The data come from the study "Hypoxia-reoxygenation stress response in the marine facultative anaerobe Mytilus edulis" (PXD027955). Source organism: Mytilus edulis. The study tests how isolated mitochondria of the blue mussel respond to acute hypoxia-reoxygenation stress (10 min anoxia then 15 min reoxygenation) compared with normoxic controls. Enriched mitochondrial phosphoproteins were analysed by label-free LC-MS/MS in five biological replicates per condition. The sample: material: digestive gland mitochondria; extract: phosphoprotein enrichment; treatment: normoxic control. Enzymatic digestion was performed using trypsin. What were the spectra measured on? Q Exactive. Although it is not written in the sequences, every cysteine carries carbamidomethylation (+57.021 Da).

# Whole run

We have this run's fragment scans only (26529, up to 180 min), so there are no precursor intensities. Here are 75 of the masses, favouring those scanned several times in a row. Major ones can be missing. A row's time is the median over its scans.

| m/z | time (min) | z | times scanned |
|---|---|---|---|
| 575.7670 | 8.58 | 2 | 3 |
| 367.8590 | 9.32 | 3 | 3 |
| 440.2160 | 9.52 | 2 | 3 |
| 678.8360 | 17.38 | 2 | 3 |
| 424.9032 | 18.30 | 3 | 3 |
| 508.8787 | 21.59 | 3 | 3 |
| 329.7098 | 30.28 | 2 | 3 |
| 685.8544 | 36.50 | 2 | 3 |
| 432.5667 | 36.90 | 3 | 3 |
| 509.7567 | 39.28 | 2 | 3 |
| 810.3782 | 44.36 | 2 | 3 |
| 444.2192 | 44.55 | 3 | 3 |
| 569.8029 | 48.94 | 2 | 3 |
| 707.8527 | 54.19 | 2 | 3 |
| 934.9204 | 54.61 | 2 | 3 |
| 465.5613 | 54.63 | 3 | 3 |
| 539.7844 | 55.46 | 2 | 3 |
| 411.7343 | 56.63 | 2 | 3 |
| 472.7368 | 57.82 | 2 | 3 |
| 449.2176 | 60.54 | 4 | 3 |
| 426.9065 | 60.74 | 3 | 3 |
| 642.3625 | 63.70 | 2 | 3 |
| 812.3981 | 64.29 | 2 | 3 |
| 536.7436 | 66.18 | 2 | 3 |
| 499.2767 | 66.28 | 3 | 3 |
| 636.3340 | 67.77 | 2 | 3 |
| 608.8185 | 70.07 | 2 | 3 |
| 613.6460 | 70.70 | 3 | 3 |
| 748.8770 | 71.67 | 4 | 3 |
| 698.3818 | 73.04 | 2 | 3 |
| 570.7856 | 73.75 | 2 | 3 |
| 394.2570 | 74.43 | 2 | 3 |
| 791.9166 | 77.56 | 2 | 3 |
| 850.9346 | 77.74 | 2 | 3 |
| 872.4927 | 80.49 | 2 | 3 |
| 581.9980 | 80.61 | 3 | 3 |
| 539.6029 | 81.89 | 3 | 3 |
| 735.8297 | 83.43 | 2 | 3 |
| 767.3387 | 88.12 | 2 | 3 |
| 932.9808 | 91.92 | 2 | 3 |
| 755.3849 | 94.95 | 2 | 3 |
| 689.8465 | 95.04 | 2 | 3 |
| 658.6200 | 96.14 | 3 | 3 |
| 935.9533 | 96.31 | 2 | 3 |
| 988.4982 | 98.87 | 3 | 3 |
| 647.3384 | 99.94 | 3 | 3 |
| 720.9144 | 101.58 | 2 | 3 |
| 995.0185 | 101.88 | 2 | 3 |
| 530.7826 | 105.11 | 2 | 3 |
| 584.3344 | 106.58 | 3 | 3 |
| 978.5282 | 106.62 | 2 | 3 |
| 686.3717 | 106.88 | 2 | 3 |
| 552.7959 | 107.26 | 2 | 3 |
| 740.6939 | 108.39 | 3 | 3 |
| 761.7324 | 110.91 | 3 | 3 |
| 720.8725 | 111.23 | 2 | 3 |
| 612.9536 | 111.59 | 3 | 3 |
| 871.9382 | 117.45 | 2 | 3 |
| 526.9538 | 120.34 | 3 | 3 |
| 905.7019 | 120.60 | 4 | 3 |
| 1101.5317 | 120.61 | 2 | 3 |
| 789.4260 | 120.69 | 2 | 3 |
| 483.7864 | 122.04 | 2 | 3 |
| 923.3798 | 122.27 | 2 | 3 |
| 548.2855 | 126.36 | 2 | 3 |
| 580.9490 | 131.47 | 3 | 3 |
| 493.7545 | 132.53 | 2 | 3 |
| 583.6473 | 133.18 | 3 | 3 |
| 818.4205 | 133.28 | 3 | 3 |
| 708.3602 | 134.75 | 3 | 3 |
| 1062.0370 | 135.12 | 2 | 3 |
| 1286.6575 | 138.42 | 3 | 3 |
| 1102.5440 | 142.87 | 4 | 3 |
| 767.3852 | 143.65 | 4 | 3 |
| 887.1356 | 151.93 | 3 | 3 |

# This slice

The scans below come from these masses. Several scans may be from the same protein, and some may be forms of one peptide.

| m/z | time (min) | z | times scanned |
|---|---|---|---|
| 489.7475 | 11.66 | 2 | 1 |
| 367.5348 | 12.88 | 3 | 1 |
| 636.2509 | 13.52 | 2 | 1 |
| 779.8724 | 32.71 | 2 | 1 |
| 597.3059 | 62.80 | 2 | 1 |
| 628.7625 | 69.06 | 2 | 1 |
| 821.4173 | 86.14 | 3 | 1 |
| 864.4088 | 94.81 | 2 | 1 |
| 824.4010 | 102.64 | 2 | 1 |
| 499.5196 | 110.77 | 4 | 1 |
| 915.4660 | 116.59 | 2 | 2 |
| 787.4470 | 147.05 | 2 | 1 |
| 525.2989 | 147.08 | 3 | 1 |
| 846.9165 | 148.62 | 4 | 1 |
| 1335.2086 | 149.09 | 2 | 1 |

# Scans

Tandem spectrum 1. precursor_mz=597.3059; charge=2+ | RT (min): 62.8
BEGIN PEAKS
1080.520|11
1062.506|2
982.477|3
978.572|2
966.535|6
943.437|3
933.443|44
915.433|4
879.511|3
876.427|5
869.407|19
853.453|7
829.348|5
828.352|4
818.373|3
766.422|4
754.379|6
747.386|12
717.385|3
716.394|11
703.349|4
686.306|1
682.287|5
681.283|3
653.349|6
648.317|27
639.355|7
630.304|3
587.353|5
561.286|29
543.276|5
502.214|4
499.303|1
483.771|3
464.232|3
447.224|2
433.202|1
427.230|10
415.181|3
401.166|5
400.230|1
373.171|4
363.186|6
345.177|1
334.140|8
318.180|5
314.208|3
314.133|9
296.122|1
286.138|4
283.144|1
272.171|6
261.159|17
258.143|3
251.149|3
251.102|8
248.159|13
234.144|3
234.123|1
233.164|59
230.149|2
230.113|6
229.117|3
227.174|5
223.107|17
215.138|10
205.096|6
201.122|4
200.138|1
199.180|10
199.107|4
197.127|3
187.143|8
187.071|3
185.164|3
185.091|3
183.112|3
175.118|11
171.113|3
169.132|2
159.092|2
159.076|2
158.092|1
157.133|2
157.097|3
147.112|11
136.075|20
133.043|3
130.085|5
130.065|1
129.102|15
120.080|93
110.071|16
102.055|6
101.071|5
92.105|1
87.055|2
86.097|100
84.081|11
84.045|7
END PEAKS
Leading candidate: IFGEVSPTDTK
Certainty: 0.99
Protein: Small ribosomal subunit protein mS33 (MEDL_52401, A0A8S3UCA5)
Annotated peaks:
  86.097 imm(L/I)
  120.080 imm(F)
  233.164 a2
  933.443 y9
  561.286 y5
  648.317 y6
  261.159 b2
  129.102 y1-18
  248.159 y2
  747.386 y7
  1080.520 y10
  84.081 imm(K-17)
  147.112 y1
  314.133 internal PTD
  334.140 internal FGE
  84.045 imm(E-18)
  363.186 y3
  102.055 imm(E)
  205.096 internal FG
  876.427 y8
  130.085 y1-17
  543.276 y5-18
  401.166 internal SPTD
  318.180 b3
  373.171 internal GEVS
  199.107 internal PT
  201.122 internal EV-28
  915.433 y9-18
  286.138 internal GEV
  415.181 internal PTDT
  630.304 y6-18
  171.113 internal PT-28
  464.232 y4
  229.117 internal EV
  187.071 internal GE
  185.091 internal SP
  157.097 internal SP-28
  159.076 internal GE-28
  230.149 y2-18
  447.224 b4
  1062.506 y10-18
  296.122 internal PTD-18
  345.177 y3-18

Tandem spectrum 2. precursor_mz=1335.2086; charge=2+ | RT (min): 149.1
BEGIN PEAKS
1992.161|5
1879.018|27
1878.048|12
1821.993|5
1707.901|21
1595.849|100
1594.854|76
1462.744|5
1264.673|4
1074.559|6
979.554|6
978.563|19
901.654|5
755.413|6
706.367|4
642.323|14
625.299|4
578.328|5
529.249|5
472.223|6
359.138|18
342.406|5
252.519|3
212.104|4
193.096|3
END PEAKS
Leading candidate: GYVPNM[+15.9949]LGIIPYAGIDLAIYETLR as its M+1 isotope
Certainty: 0.60
Protein: SLC25A23S (MEDL_18831, A0A8S3RCR9), if the peptide is right
Annotated peaks:
  1595.849 y14 isotope
  1594.854 y14
  978.563 y8
  359.138 internal PNM[+15.9949]
  1878.048 y17
  472.223 internal PNM[+15.9949]L
  1074.559 b10
  1462.744 b14
  193.096 a2

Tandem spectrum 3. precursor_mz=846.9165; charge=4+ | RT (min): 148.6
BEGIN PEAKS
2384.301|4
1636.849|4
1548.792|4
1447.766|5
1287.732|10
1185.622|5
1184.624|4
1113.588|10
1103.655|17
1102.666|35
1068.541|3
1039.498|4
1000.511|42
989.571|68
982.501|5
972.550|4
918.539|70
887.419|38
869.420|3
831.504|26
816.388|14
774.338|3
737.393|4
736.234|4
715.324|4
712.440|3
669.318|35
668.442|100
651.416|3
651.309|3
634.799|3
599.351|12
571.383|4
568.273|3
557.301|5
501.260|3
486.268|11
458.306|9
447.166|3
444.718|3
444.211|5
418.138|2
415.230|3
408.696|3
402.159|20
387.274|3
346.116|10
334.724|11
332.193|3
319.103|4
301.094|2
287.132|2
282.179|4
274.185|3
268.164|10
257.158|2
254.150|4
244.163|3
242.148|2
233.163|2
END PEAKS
Leading candidate: TGGADPGIFALLACGTCSSTCGQLASYPLALVR
Certainty: 0.99
Protein: SLC25A23S (MEDL_18831, A0A8S3RCR9)
Annotated peaks:
  668.442 y6
  918.539 y8
  989.571 y9
  1000.511 b11
  887.419 b10
  669.318 b8
  1102.666 y10
  831.504 y7
  402.159 b5
  816.388 b9
  599.351 internal PGIFAL
  334.724 y6^2+
  486.268 internal PGIFA
  1113.588 b12
  1287.732 y12
  346.116 internal CGQ
  268.164 internal PGI
  458.306 y4
  982.501 b11-18
  1185.622 b13 isotope
  1447.766 y13
  1184.624 b13
  972.550 y9-17
  319.103 internal CGT
  282.179 internal PLA
  571.383 y5
  869.420 b10-18
  274.185 y2
  332.193 internal IFA
  651.309 b8-18
  651.416 y6-17
  415.230 internal PGIF
  387.274 y3
  447.166 internal TCGQ
  242.148 internal QL
  301.094 internal CGT-18
  257.158 y2-17
  287.132 b4

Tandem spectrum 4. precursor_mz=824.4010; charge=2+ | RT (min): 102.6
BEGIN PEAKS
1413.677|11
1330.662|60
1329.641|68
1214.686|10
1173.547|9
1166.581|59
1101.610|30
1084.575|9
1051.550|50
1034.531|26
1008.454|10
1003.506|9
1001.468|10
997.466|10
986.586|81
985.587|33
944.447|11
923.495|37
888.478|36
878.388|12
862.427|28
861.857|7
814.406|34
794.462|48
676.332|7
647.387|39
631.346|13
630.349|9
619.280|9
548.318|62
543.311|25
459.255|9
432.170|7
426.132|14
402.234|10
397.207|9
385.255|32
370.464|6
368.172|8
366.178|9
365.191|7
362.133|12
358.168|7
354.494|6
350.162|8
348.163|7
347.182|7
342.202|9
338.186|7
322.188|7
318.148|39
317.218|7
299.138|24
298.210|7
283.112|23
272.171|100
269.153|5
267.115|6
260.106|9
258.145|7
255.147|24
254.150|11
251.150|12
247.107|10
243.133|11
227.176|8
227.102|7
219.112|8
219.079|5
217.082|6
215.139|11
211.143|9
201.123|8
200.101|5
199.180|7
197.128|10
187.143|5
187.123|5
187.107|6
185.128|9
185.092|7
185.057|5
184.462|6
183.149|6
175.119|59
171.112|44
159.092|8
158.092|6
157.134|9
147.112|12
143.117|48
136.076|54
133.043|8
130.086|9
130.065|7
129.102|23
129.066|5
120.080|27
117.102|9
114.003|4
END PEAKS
Leading candidate: GIM[+15.9949]YDQEFVYIPR as its M+1 isotope
Certainty: 0.99
Protein: Short-chain dehydrogenase/reductase 3 (MEDL_43176, A0A8S3TJ33)
Annotated peaks:
  272.171 y2
  1329.641 y10
  548.318 y4
  175.119 y1
  1166.581 y9
  136.076 imm(Y)
  1051.550 y8
  794.462 y6
  143.117 a2
  171.112 b2
  647.387 y5
  318.148 b3
  923.495 y7
  385.255 y3
  120.080 imm(F)
  1034.531 y8-17
  255.147 y2-17
  426.132 internal M[+15.9949]YD
  254.150 b3-64
  211.143 internal IP
  183.149 internal IP-28
  158.092 y1-17

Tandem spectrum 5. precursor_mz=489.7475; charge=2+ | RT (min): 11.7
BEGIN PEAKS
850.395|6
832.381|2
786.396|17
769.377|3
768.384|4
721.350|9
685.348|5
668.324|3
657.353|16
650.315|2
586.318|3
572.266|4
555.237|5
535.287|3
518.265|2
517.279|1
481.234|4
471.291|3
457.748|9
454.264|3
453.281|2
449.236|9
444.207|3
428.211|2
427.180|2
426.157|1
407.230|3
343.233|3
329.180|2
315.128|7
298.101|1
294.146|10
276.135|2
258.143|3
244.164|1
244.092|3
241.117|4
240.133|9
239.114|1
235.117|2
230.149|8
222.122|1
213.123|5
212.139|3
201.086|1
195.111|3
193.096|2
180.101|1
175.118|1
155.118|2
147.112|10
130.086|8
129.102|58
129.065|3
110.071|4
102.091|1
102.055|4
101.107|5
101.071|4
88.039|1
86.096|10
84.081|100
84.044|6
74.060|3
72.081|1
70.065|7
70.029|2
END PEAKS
Leading candidate: KEADQLM[+15.9949]K
Certainty: 0.99
Protein: SLC25A23S (MEDL_18831, A0A8S3RCR9)
Annotated peaks:
  84.081 imm(K-17)
  129.102 y1-18
  786.396 y7-64
  657.353 a6
  147.112 y1
  294.146 y2
  86.096 imm(L/I)
  457.748 precursor-64^2+
  240.133 b2-18
  721.350 y6
  130.086 y1-17
  230.149 a2
  315.128 internal ADQ
  84.044 imm(E-18)
  850.395 y7
  555.237 b5-17
  685.348 b6
  101.107 a1
  768.384 b7-64
  241.117 b2-17
  102.055 imm(E)
  572.266 b5
  101.071 imm(Q)
  481.234 precursor-17^2+
  258.143 b2
  407.230 y3
  343.233 y3-64
  471.291 y4-64
  444.207 b4
  586.318 y5-64
  535.287 y4
  668.324 b6-17
  428.211 internal ADQL
  650.315 y5
  329.180 b3
  832.381 b7
  518.265 y4-17
  427.180 b4-17
  276.135 y2-18
  88.039 imm(D)
  517.279 y4-18

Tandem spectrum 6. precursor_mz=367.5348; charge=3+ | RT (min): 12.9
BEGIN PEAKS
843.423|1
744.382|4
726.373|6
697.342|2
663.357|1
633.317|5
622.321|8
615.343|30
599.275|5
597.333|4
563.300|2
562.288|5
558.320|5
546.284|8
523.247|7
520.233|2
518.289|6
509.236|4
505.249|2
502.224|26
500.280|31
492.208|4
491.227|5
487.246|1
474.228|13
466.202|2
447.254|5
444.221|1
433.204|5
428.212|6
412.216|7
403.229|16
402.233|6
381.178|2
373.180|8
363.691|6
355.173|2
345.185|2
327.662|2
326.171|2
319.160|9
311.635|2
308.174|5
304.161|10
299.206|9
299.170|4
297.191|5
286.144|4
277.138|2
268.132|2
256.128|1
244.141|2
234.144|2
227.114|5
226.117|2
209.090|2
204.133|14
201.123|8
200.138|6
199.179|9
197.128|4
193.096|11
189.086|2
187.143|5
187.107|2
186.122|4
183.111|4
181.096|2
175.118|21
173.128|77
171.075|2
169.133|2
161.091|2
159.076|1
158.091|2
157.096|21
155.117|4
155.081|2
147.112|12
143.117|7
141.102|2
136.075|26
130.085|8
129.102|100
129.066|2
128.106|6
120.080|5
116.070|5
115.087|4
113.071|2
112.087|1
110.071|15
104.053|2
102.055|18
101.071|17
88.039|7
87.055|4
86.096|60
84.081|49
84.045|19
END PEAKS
Leading candidate: unassigned

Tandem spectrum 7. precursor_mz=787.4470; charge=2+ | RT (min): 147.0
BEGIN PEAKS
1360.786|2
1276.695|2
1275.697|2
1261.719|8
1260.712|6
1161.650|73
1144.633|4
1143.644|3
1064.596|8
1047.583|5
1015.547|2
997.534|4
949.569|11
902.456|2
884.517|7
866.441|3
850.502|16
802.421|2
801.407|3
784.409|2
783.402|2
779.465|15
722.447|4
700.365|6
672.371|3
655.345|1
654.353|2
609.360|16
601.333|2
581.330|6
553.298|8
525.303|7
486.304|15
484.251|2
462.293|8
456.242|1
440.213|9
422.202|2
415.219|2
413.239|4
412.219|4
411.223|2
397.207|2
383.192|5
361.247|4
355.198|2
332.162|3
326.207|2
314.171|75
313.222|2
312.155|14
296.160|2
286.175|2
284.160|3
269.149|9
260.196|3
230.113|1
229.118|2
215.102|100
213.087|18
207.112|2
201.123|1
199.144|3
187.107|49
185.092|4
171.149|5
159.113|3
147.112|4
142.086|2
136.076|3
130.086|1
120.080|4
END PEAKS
Leading candidate: DVVVPDVAGIFTTLK
Certainty: 0.99
Protein: TMEM70 (MEDL_29735, A0A8S3SGC2)
Annotated peaks:
  215.102 b2
  314.171 b3
  1161.650 y11
  187.107 a2
  213.087 internal PD
  609.360 y5
  850.502 y8
  779.465 y7
  312.155 internal VPD
  949.569 y9
  440.213 internal PDVAG
  1064.596 y10
  553.298 internal PDVAGI
  1261.719 y12 isotope
  462.293 y4
  581.330 y11^2+
  1260.712 y12
  383.192 internal PDVA
  171.149 internal VV-28
  185.092 internal PD-28
  120.080 imm(F)
  722.447 y6
  361.247 y3
  413.239 b4
  1144.633 y11-17
  147.112 y1
  199.144 internal VV
  1143.644 y11-18
  260.196 y2
  296.160 b3-18
  411.223 internal VVPD
  286.175 a3
  130.086 y1-17

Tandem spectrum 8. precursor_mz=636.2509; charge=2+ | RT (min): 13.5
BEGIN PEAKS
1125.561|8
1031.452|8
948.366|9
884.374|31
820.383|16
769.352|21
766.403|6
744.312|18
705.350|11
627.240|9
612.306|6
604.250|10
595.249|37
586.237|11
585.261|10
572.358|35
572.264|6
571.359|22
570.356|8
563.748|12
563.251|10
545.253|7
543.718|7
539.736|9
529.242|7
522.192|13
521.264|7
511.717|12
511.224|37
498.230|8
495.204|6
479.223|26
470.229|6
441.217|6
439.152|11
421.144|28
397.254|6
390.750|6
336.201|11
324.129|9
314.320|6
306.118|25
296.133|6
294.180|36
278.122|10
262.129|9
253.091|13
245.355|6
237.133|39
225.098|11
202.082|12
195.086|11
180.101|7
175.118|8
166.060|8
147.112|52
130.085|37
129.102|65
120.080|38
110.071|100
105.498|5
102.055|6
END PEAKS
Leading candidate: EGHDTM[+15.9949]SGM[+15.9949]FK
Certainty: 0.90
Protein: SLC25A23S (MEDL_18831, A0A8S3RCR9)
Annotated peaks:
  110.071 imm(H)
  129.102 y1-18
  147.112 y1
  120.080 imm(F)
  130.085 y1-17
  294.180 y2
  884.374 y8-64
  421.144 b4-18
  306.118 b3-18
  769.352 y7-64
  522.192 b5-18
  439.152 b4
  604.250 precursor-64^2+
  585.261 y5
  948.366 y8
  627.240 precursor-18^2+
  324.129 b3
  498.230 y4
  521.264 y5-64
  296.133 a3
  441.217 y3
  102.055 a1

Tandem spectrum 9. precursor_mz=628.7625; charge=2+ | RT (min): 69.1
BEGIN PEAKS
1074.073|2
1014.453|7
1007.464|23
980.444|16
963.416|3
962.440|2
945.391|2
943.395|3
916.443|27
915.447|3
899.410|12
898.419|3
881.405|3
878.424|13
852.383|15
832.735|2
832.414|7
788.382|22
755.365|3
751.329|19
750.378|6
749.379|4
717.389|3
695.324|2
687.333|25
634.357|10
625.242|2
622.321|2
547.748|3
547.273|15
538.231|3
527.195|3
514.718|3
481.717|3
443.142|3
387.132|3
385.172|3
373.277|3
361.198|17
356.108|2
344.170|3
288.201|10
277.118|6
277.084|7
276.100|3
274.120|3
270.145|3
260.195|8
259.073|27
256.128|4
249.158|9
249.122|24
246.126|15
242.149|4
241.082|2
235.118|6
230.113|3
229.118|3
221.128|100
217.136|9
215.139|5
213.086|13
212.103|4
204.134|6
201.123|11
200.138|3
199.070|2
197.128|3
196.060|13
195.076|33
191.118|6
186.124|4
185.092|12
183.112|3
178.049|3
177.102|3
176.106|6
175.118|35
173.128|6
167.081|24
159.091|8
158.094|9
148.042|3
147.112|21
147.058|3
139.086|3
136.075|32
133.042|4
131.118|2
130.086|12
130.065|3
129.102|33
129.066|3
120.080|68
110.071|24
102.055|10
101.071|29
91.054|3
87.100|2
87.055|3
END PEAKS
Leading candidate: EM[+15.9949]QTGM[+15.9949]WWR
Certainty: 0.99
Protein: SLC25A23S (MEDL_18831, A0A8S3RCR9)
Annotated peaks:
  175.118 y1
  101.071 imm(Q)
  916.443 y7-64
  259.073 b2-18
  687.333 y5-64
  788.382 y6-64
  751.329 y5
  361.198 y2
  980.444 y7
  547.273 y3
  852.383 y6
  213.086 b2-64
  102.055 a1
  158.094 y1-17
  159.091 imm(W)
  277.084 b2
  344.170 y2-17
  963.416 y7-17
  481.717 y7-18^2+
  387.132 b3-18
  962.440 y7-18

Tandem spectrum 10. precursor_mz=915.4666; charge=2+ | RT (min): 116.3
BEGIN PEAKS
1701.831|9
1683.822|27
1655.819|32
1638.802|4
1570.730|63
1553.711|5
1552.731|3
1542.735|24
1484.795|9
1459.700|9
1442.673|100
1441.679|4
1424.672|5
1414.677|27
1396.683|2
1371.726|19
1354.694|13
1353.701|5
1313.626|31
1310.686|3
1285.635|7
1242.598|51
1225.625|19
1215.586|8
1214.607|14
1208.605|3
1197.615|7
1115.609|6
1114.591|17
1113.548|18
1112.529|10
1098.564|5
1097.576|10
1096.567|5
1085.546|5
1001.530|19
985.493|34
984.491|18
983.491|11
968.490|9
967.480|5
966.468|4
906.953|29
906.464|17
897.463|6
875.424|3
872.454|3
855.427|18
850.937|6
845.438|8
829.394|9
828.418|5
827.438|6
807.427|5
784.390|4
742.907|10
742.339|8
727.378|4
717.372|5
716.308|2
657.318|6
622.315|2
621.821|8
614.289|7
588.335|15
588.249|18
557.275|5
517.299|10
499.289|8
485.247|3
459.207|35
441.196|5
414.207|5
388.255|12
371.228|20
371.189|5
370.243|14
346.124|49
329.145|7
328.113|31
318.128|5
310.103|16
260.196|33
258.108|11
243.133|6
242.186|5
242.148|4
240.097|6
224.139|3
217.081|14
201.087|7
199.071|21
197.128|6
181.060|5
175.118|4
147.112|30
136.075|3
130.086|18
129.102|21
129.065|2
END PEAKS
Leading candidate: no confident match

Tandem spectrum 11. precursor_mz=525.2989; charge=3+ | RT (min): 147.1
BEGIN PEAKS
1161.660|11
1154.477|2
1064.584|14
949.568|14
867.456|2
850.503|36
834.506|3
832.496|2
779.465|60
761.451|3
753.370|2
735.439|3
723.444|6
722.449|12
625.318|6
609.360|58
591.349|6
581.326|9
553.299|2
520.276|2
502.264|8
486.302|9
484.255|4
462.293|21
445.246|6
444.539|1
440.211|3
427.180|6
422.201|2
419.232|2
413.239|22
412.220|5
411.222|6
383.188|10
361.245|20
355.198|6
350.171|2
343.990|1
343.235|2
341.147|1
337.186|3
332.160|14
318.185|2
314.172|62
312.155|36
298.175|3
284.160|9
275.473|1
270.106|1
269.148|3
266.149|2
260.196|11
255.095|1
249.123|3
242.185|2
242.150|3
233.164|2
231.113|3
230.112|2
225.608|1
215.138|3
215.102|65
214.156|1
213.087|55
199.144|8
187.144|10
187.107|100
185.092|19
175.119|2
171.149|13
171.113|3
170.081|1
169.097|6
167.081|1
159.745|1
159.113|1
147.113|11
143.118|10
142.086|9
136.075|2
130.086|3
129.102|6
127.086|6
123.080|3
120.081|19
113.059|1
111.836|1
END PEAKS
Same neutral mass as scan 7, in a different charge state and at about the same time. Recurring here: that scan's y4, y5, y6, y7, y8, y9, y11 and y11^2+.
Leading candidate: DVVVPDVAGIFTTLK
Certainty: 0.99
Protein: TMEM70 (MEDL_29735, A0A8S3SGC2)
Annotated peaks:
  187.107 a2
  215.102 b2
  314.172 b3
  779.465 y7
  609.360 y5
  213.087 internal PD
  312.155 internal VPD
  850.503 y8
  413.239 b4
  462.293 y4
  361.245 y3
  120.081 imm(F)
  185.092 internal PD-28
  949.568 y9
  332.160 internal FTT-18
  171.149 internal VV-28
  722.449 y6
  147.113 y1
  260.196 y2
  1161.660 y11
  143.118 internal VA-28
  187.144 internal TL-28
  581.326 y11^2+
  199.144 internal VV
  625.318 b6
  591.349 y5-18
  129.102 y1-18
  411.222 internal VVPD
  440.211 internal PDVAG
  242.150 internal AGI
  171.113 internal VA
  249.123 internal FT
  215.138 internal TL
  761.451 y7-18
  231.113 internal FT-18
  130.086 y1-17
  419.232 internal GIFT
  553.299 internal PDVAGI
  350.171 internal FTT
  832.496 y8-18
  242.185 y2-18
  343.235 y3-18

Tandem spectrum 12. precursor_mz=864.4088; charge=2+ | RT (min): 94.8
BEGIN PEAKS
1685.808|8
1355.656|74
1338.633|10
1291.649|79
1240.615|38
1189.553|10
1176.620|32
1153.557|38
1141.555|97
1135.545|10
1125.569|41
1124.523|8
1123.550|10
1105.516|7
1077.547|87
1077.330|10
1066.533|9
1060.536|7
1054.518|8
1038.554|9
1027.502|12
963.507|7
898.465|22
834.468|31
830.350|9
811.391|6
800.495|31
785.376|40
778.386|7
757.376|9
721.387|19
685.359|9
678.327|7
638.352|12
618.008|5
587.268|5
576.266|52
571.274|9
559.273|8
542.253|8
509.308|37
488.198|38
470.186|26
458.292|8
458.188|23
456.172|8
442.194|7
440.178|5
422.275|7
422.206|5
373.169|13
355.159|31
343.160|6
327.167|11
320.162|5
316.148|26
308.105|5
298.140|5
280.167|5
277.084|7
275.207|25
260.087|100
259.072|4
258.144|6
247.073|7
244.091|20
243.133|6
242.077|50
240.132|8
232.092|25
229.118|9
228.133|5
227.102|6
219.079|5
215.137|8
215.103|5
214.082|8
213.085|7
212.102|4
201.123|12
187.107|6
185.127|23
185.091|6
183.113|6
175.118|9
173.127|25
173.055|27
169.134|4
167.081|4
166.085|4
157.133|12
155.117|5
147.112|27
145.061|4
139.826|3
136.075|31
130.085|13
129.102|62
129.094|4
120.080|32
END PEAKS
Leading candidate: DGSIDVNEIM[+15.9949]ESFKK
Certainty: 0.99
Protein: SLC25A23S (MEDL_18831, A0A8S3RCR9)
Annotated peaks:
  260.087 b3
  1141.555 y9
  1077.547 y9-64
  1291.649 y11-64
  1355.656 y11
  129.102 y1-18
  242.077 b3-18
  785.376 y6
  1240.615 y10
  488.198 b5
  509.308 y4
  120.080 imm(F)
  1176.620 y10-64
  355.159 b4-18
  834.468 y7-64
  147.112 y1
  173.055 b2
  316.148 internal SID
  470.186 b5-18
  173.127 internal SI-28
  232.092 a3
  275.207 y2
  458.188 internal DVNE
  898.465 y7
  244.091 internal NE
  721.387 y6-64
  130.085 y1-17
  373.169 b4
  201.123 internal SI
  1027.502 y8
  638.352 y5
  1123.550 y9-18
  1338.633 y11-17
  830.350 b8
  229.118 internal ID
  571.274 y9^2+
  1124.523 y9-17
  559.273 a6
  240.132 internal GSI-18
  215.137 internal EI-28
  277.084 internal M[+15.9949]E
  963.507 y8-64
  678.327 y11^2+
  422.275 y3
  778.386 y13^2+
  243.133 internal EI
  183.113 internal SI-18
  343.160 internal VNE
  187.107 internal DV-28
  258.144 internal GSI
  587.268 b6
  298.140 internal SID-18
  215.103 internal DV
  259.072 internal M[+15.9949]E-18
  145.061 a2

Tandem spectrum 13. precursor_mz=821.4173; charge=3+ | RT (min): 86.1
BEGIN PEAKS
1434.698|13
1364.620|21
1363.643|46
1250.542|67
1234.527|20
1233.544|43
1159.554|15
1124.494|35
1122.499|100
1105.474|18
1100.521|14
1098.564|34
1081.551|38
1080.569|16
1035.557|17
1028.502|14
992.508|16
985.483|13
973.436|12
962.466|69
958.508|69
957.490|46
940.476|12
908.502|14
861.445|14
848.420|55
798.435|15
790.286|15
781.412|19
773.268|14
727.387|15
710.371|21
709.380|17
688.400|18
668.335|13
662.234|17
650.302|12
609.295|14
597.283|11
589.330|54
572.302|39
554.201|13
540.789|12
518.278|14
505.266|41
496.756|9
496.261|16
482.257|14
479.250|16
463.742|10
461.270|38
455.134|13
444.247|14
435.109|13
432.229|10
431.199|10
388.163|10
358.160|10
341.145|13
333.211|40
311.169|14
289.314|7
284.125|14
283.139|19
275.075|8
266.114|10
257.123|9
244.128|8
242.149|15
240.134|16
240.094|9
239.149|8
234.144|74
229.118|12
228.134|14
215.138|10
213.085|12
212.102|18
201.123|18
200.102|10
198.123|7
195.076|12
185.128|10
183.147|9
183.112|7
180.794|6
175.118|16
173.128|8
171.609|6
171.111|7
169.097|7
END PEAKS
Leading candidate: QKLEDIAQTAIQCNCVQQVSK as its M+1 isotope
Certainty: 0.99
Protein: SCFD1 (MEDL_16854, A0A8S3R009)
Annotated peaks:
  1122.499 y9
  234.144 y2
  962.466 y8
  1250.542 y10
  848.420 y7
  589.330 y5
  1363.643 y11
  1233.544 y10-17
  505.266 b9-18^2+
  333.211 y3
  572.302 y5-17
  1081.551 b10-17
  461.270 y4
  1098.564 b10
  710.371 b6-17
  781.412 b7-17
  201.123 internal DI-28
  688.400 y6
  1105.474 y9-17
  709.380 b6-18
  240.134 b2-17
  1080.569 b10-18
  242.149 internal IQ
  798.435 b7
  727.387 b6
  444.247 y4-17
  228.134 internal VQ
  482.257 b4-17
  1434.698 y12
  435.109 internal CNC
  540.789 b10-18^2+
  229.118 internal DI
  597.283 b5-17
  388.163 internal CVQ
  463.742 b8^2+
  185.128 internal IA
  358.160 internal LED
  200.102 internal AQ
  257.123 internal QQ
  239.149 b2-18

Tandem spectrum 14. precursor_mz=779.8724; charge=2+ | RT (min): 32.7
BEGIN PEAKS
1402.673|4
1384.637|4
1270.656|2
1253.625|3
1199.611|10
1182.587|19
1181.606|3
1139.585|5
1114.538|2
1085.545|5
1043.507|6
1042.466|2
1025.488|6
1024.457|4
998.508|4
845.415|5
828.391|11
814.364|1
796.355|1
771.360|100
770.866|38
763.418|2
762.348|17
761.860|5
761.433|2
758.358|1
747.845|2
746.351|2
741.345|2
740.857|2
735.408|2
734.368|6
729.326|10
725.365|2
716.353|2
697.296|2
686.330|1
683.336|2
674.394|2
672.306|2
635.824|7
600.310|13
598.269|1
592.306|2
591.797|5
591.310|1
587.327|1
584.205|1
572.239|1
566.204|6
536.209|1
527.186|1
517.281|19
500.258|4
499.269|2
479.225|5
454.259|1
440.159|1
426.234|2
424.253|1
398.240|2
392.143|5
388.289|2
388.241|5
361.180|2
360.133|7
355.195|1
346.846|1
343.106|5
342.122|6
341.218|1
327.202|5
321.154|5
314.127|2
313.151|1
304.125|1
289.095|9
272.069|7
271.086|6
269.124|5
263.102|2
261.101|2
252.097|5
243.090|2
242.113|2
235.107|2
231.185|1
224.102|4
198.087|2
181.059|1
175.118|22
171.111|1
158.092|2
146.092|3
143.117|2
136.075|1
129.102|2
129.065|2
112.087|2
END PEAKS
Leading candidate: QCAPSGIVGGDEGRR
Certainty: 0.99
Protein: UPAR/Ly6 domain-containing protein qvr (MEDL_29664, A0A8S3S9U9)
Annotated peaks:
  771.360 precursor-17^2+
  770.866 precursor-18^2+
  175.118 y1
  517.281 y4
  1182.587 y12-17
  600.310 y12^2+
  828.391 y8-17
  1199.611 y12
  729.326 y7-17
  289.095 b2
  635.824 y13^2+
  360.133 b3
  272.069 b2-17
  271.086 b2-18
  342.122 b3-18
  591.797 y12-17^2+
  388.241 y3
  845.415 y8
  327.202 internal GIVG
  343.106 b3-17
  1085.545 y11-17
  1384.637 b14
  500.258 y4-17
  224.102 internal PSG-18
  998.508 y10-17
  1024.457 b11-18
  1181.606 y12-18
  1253.625 y13-17
  672.306 y6-17
  697.296 b7-17
  112.087 imm(R-17)
  242.113 internal PSG
  746.351 y7
  499.269 y4-18
  1042.466 b11
  158.092 y1-17
  143.117 internal GI-28
  1270.656 y13
  261.101 a2
  527.186 b5-17
  796.355 b8-17
  584.205 b6-17
  355.195 internal PSGI
  440.159 b4-17
  171.111 internal GI
  591.310 y12-18^2+
  313.151 internal APSG

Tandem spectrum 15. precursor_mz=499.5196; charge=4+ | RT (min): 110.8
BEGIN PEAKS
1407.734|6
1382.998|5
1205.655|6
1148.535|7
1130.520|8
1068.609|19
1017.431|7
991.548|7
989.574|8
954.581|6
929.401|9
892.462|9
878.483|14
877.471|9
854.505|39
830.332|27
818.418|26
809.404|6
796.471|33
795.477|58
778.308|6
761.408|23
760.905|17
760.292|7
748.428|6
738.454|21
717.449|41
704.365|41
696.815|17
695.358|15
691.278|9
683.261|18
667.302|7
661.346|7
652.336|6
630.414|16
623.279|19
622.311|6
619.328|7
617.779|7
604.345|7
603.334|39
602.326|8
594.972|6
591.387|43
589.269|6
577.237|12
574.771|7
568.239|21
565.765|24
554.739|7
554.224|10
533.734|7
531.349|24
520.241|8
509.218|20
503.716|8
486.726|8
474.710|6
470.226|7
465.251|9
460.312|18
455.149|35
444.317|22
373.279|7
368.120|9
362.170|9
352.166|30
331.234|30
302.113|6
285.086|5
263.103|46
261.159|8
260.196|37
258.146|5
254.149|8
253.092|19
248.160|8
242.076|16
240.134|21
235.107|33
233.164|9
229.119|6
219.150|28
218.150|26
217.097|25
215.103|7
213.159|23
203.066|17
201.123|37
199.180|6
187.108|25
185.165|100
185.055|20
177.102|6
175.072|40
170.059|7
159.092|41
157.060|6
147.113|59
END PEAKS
Leading candidate: IVFDISDHDVHSVASLLK
Certainty: 0.99
Protein: ARHGAP22_24_25 (MEDL_7274, A0A8S3QBJ0)
Annotated peaks:
  185.165 a2
  147.113 y1
  704.365 y13^2+
  717.449 y7
  854.505 y8
  603.334 y11^2+
  260.196 y2
  455.149 internal SDHD
  818.418 y15^2+
  531.349 y5
  213.159 b2
  761.408 y14^2+ isotope
  240.134 internal SVA-18
  1068.609 y10
  460.312 y4
  760.905 y14^2+
  630.414 y6
  695.358 y13-18^2+
  362.170 internal VFD
  368.120 internal DHD
  373.279 y3
  1205.655 y11
  652.336 y12-17^2+
  594.972 y16^3+
  258.146 internal SVA

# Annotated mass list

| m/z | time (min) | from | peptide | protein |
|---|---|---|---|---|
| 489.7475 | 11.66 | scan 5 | KEADQLM[+15.9949]K | SLC25A23S (A0A8S3RCR9) |
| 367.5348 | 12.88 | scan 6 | unlabelled | - |
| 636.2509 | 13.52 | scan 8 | EGHDTM[+15.9949]SGM[+15.9949]FK | SLC25A23S (A0A8S3RCR9) |
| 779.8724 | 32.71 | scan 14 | QCAPSGIVGGDEGRR | UPAR/Ly6 domain-containing protein qvr (A0A8S3S9U9) |
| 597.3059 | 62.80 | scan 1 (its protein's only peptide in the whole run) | IFGEVSPTDTK | Small ribosomal subunit protein mS33 (A0A8S3UCA5) (rests on one peptide) |
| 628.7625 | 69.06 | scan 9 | EM[+15.9949]QTGM[+15.9949]WWR | SLC25A23S (A0A8S3RCR9) |
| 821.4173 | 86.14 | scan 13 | QKLEDIAQTAIQCNCVQQVSK as its M+1 isotope | SCFD1 (A0A8S3R009) |
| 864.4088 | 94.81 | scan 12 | DGSIDVNEIM[+15.9949]ESFKK | SLC25A23S (A0A8S3RCR9) |
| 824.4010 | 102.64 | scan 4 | GIM[+15.9949]YDQEFVYIPR as its M+1 isotope | Short-chain dehydrogenase/reductase 3 (A0A8S3TJ33) |
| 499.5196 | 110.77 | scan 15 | IVFDISDHDVHSVASLLK | ARHGAP22_24_25 (A0A8S3QBJ0) |
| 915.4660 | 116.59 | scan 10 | unlabelled | - |
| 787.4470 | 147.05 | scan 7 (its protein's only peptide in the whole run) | DVVVPDVAGIFTTLK | TMEM70 (A0A8S3SGC2) (rests on one peptide) |
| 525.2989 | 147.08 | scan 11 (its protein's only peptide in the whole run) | DVVVPDVAGIFTTLK | TMEM70 (A0A8S3SGC2) (rests on one peptide) |
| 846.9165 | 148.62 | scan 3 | TGGADPGIFALLACGTCSSTCGQLASYPLALVR | SLC25A23S (A0A8S3RCR9) |
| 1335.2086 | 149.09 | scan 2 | GYVPNM[+15.9949]LGIIPYAGIDLAIYETLR as its M+1 isotope (uncertain) | SLC25A23S (A0A8S3RCR9), if the peptide is right |

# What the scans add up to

- Scans 3, 5, 8, 9 and 12: 5 peptides of SLC25A23S (MEDL_18831, A0A8S3RCR9). These scans cover residues 98-112, 120-127, 185-193, 373-405 and 413-423 of its 468 residues. Scan 2 may belong here too.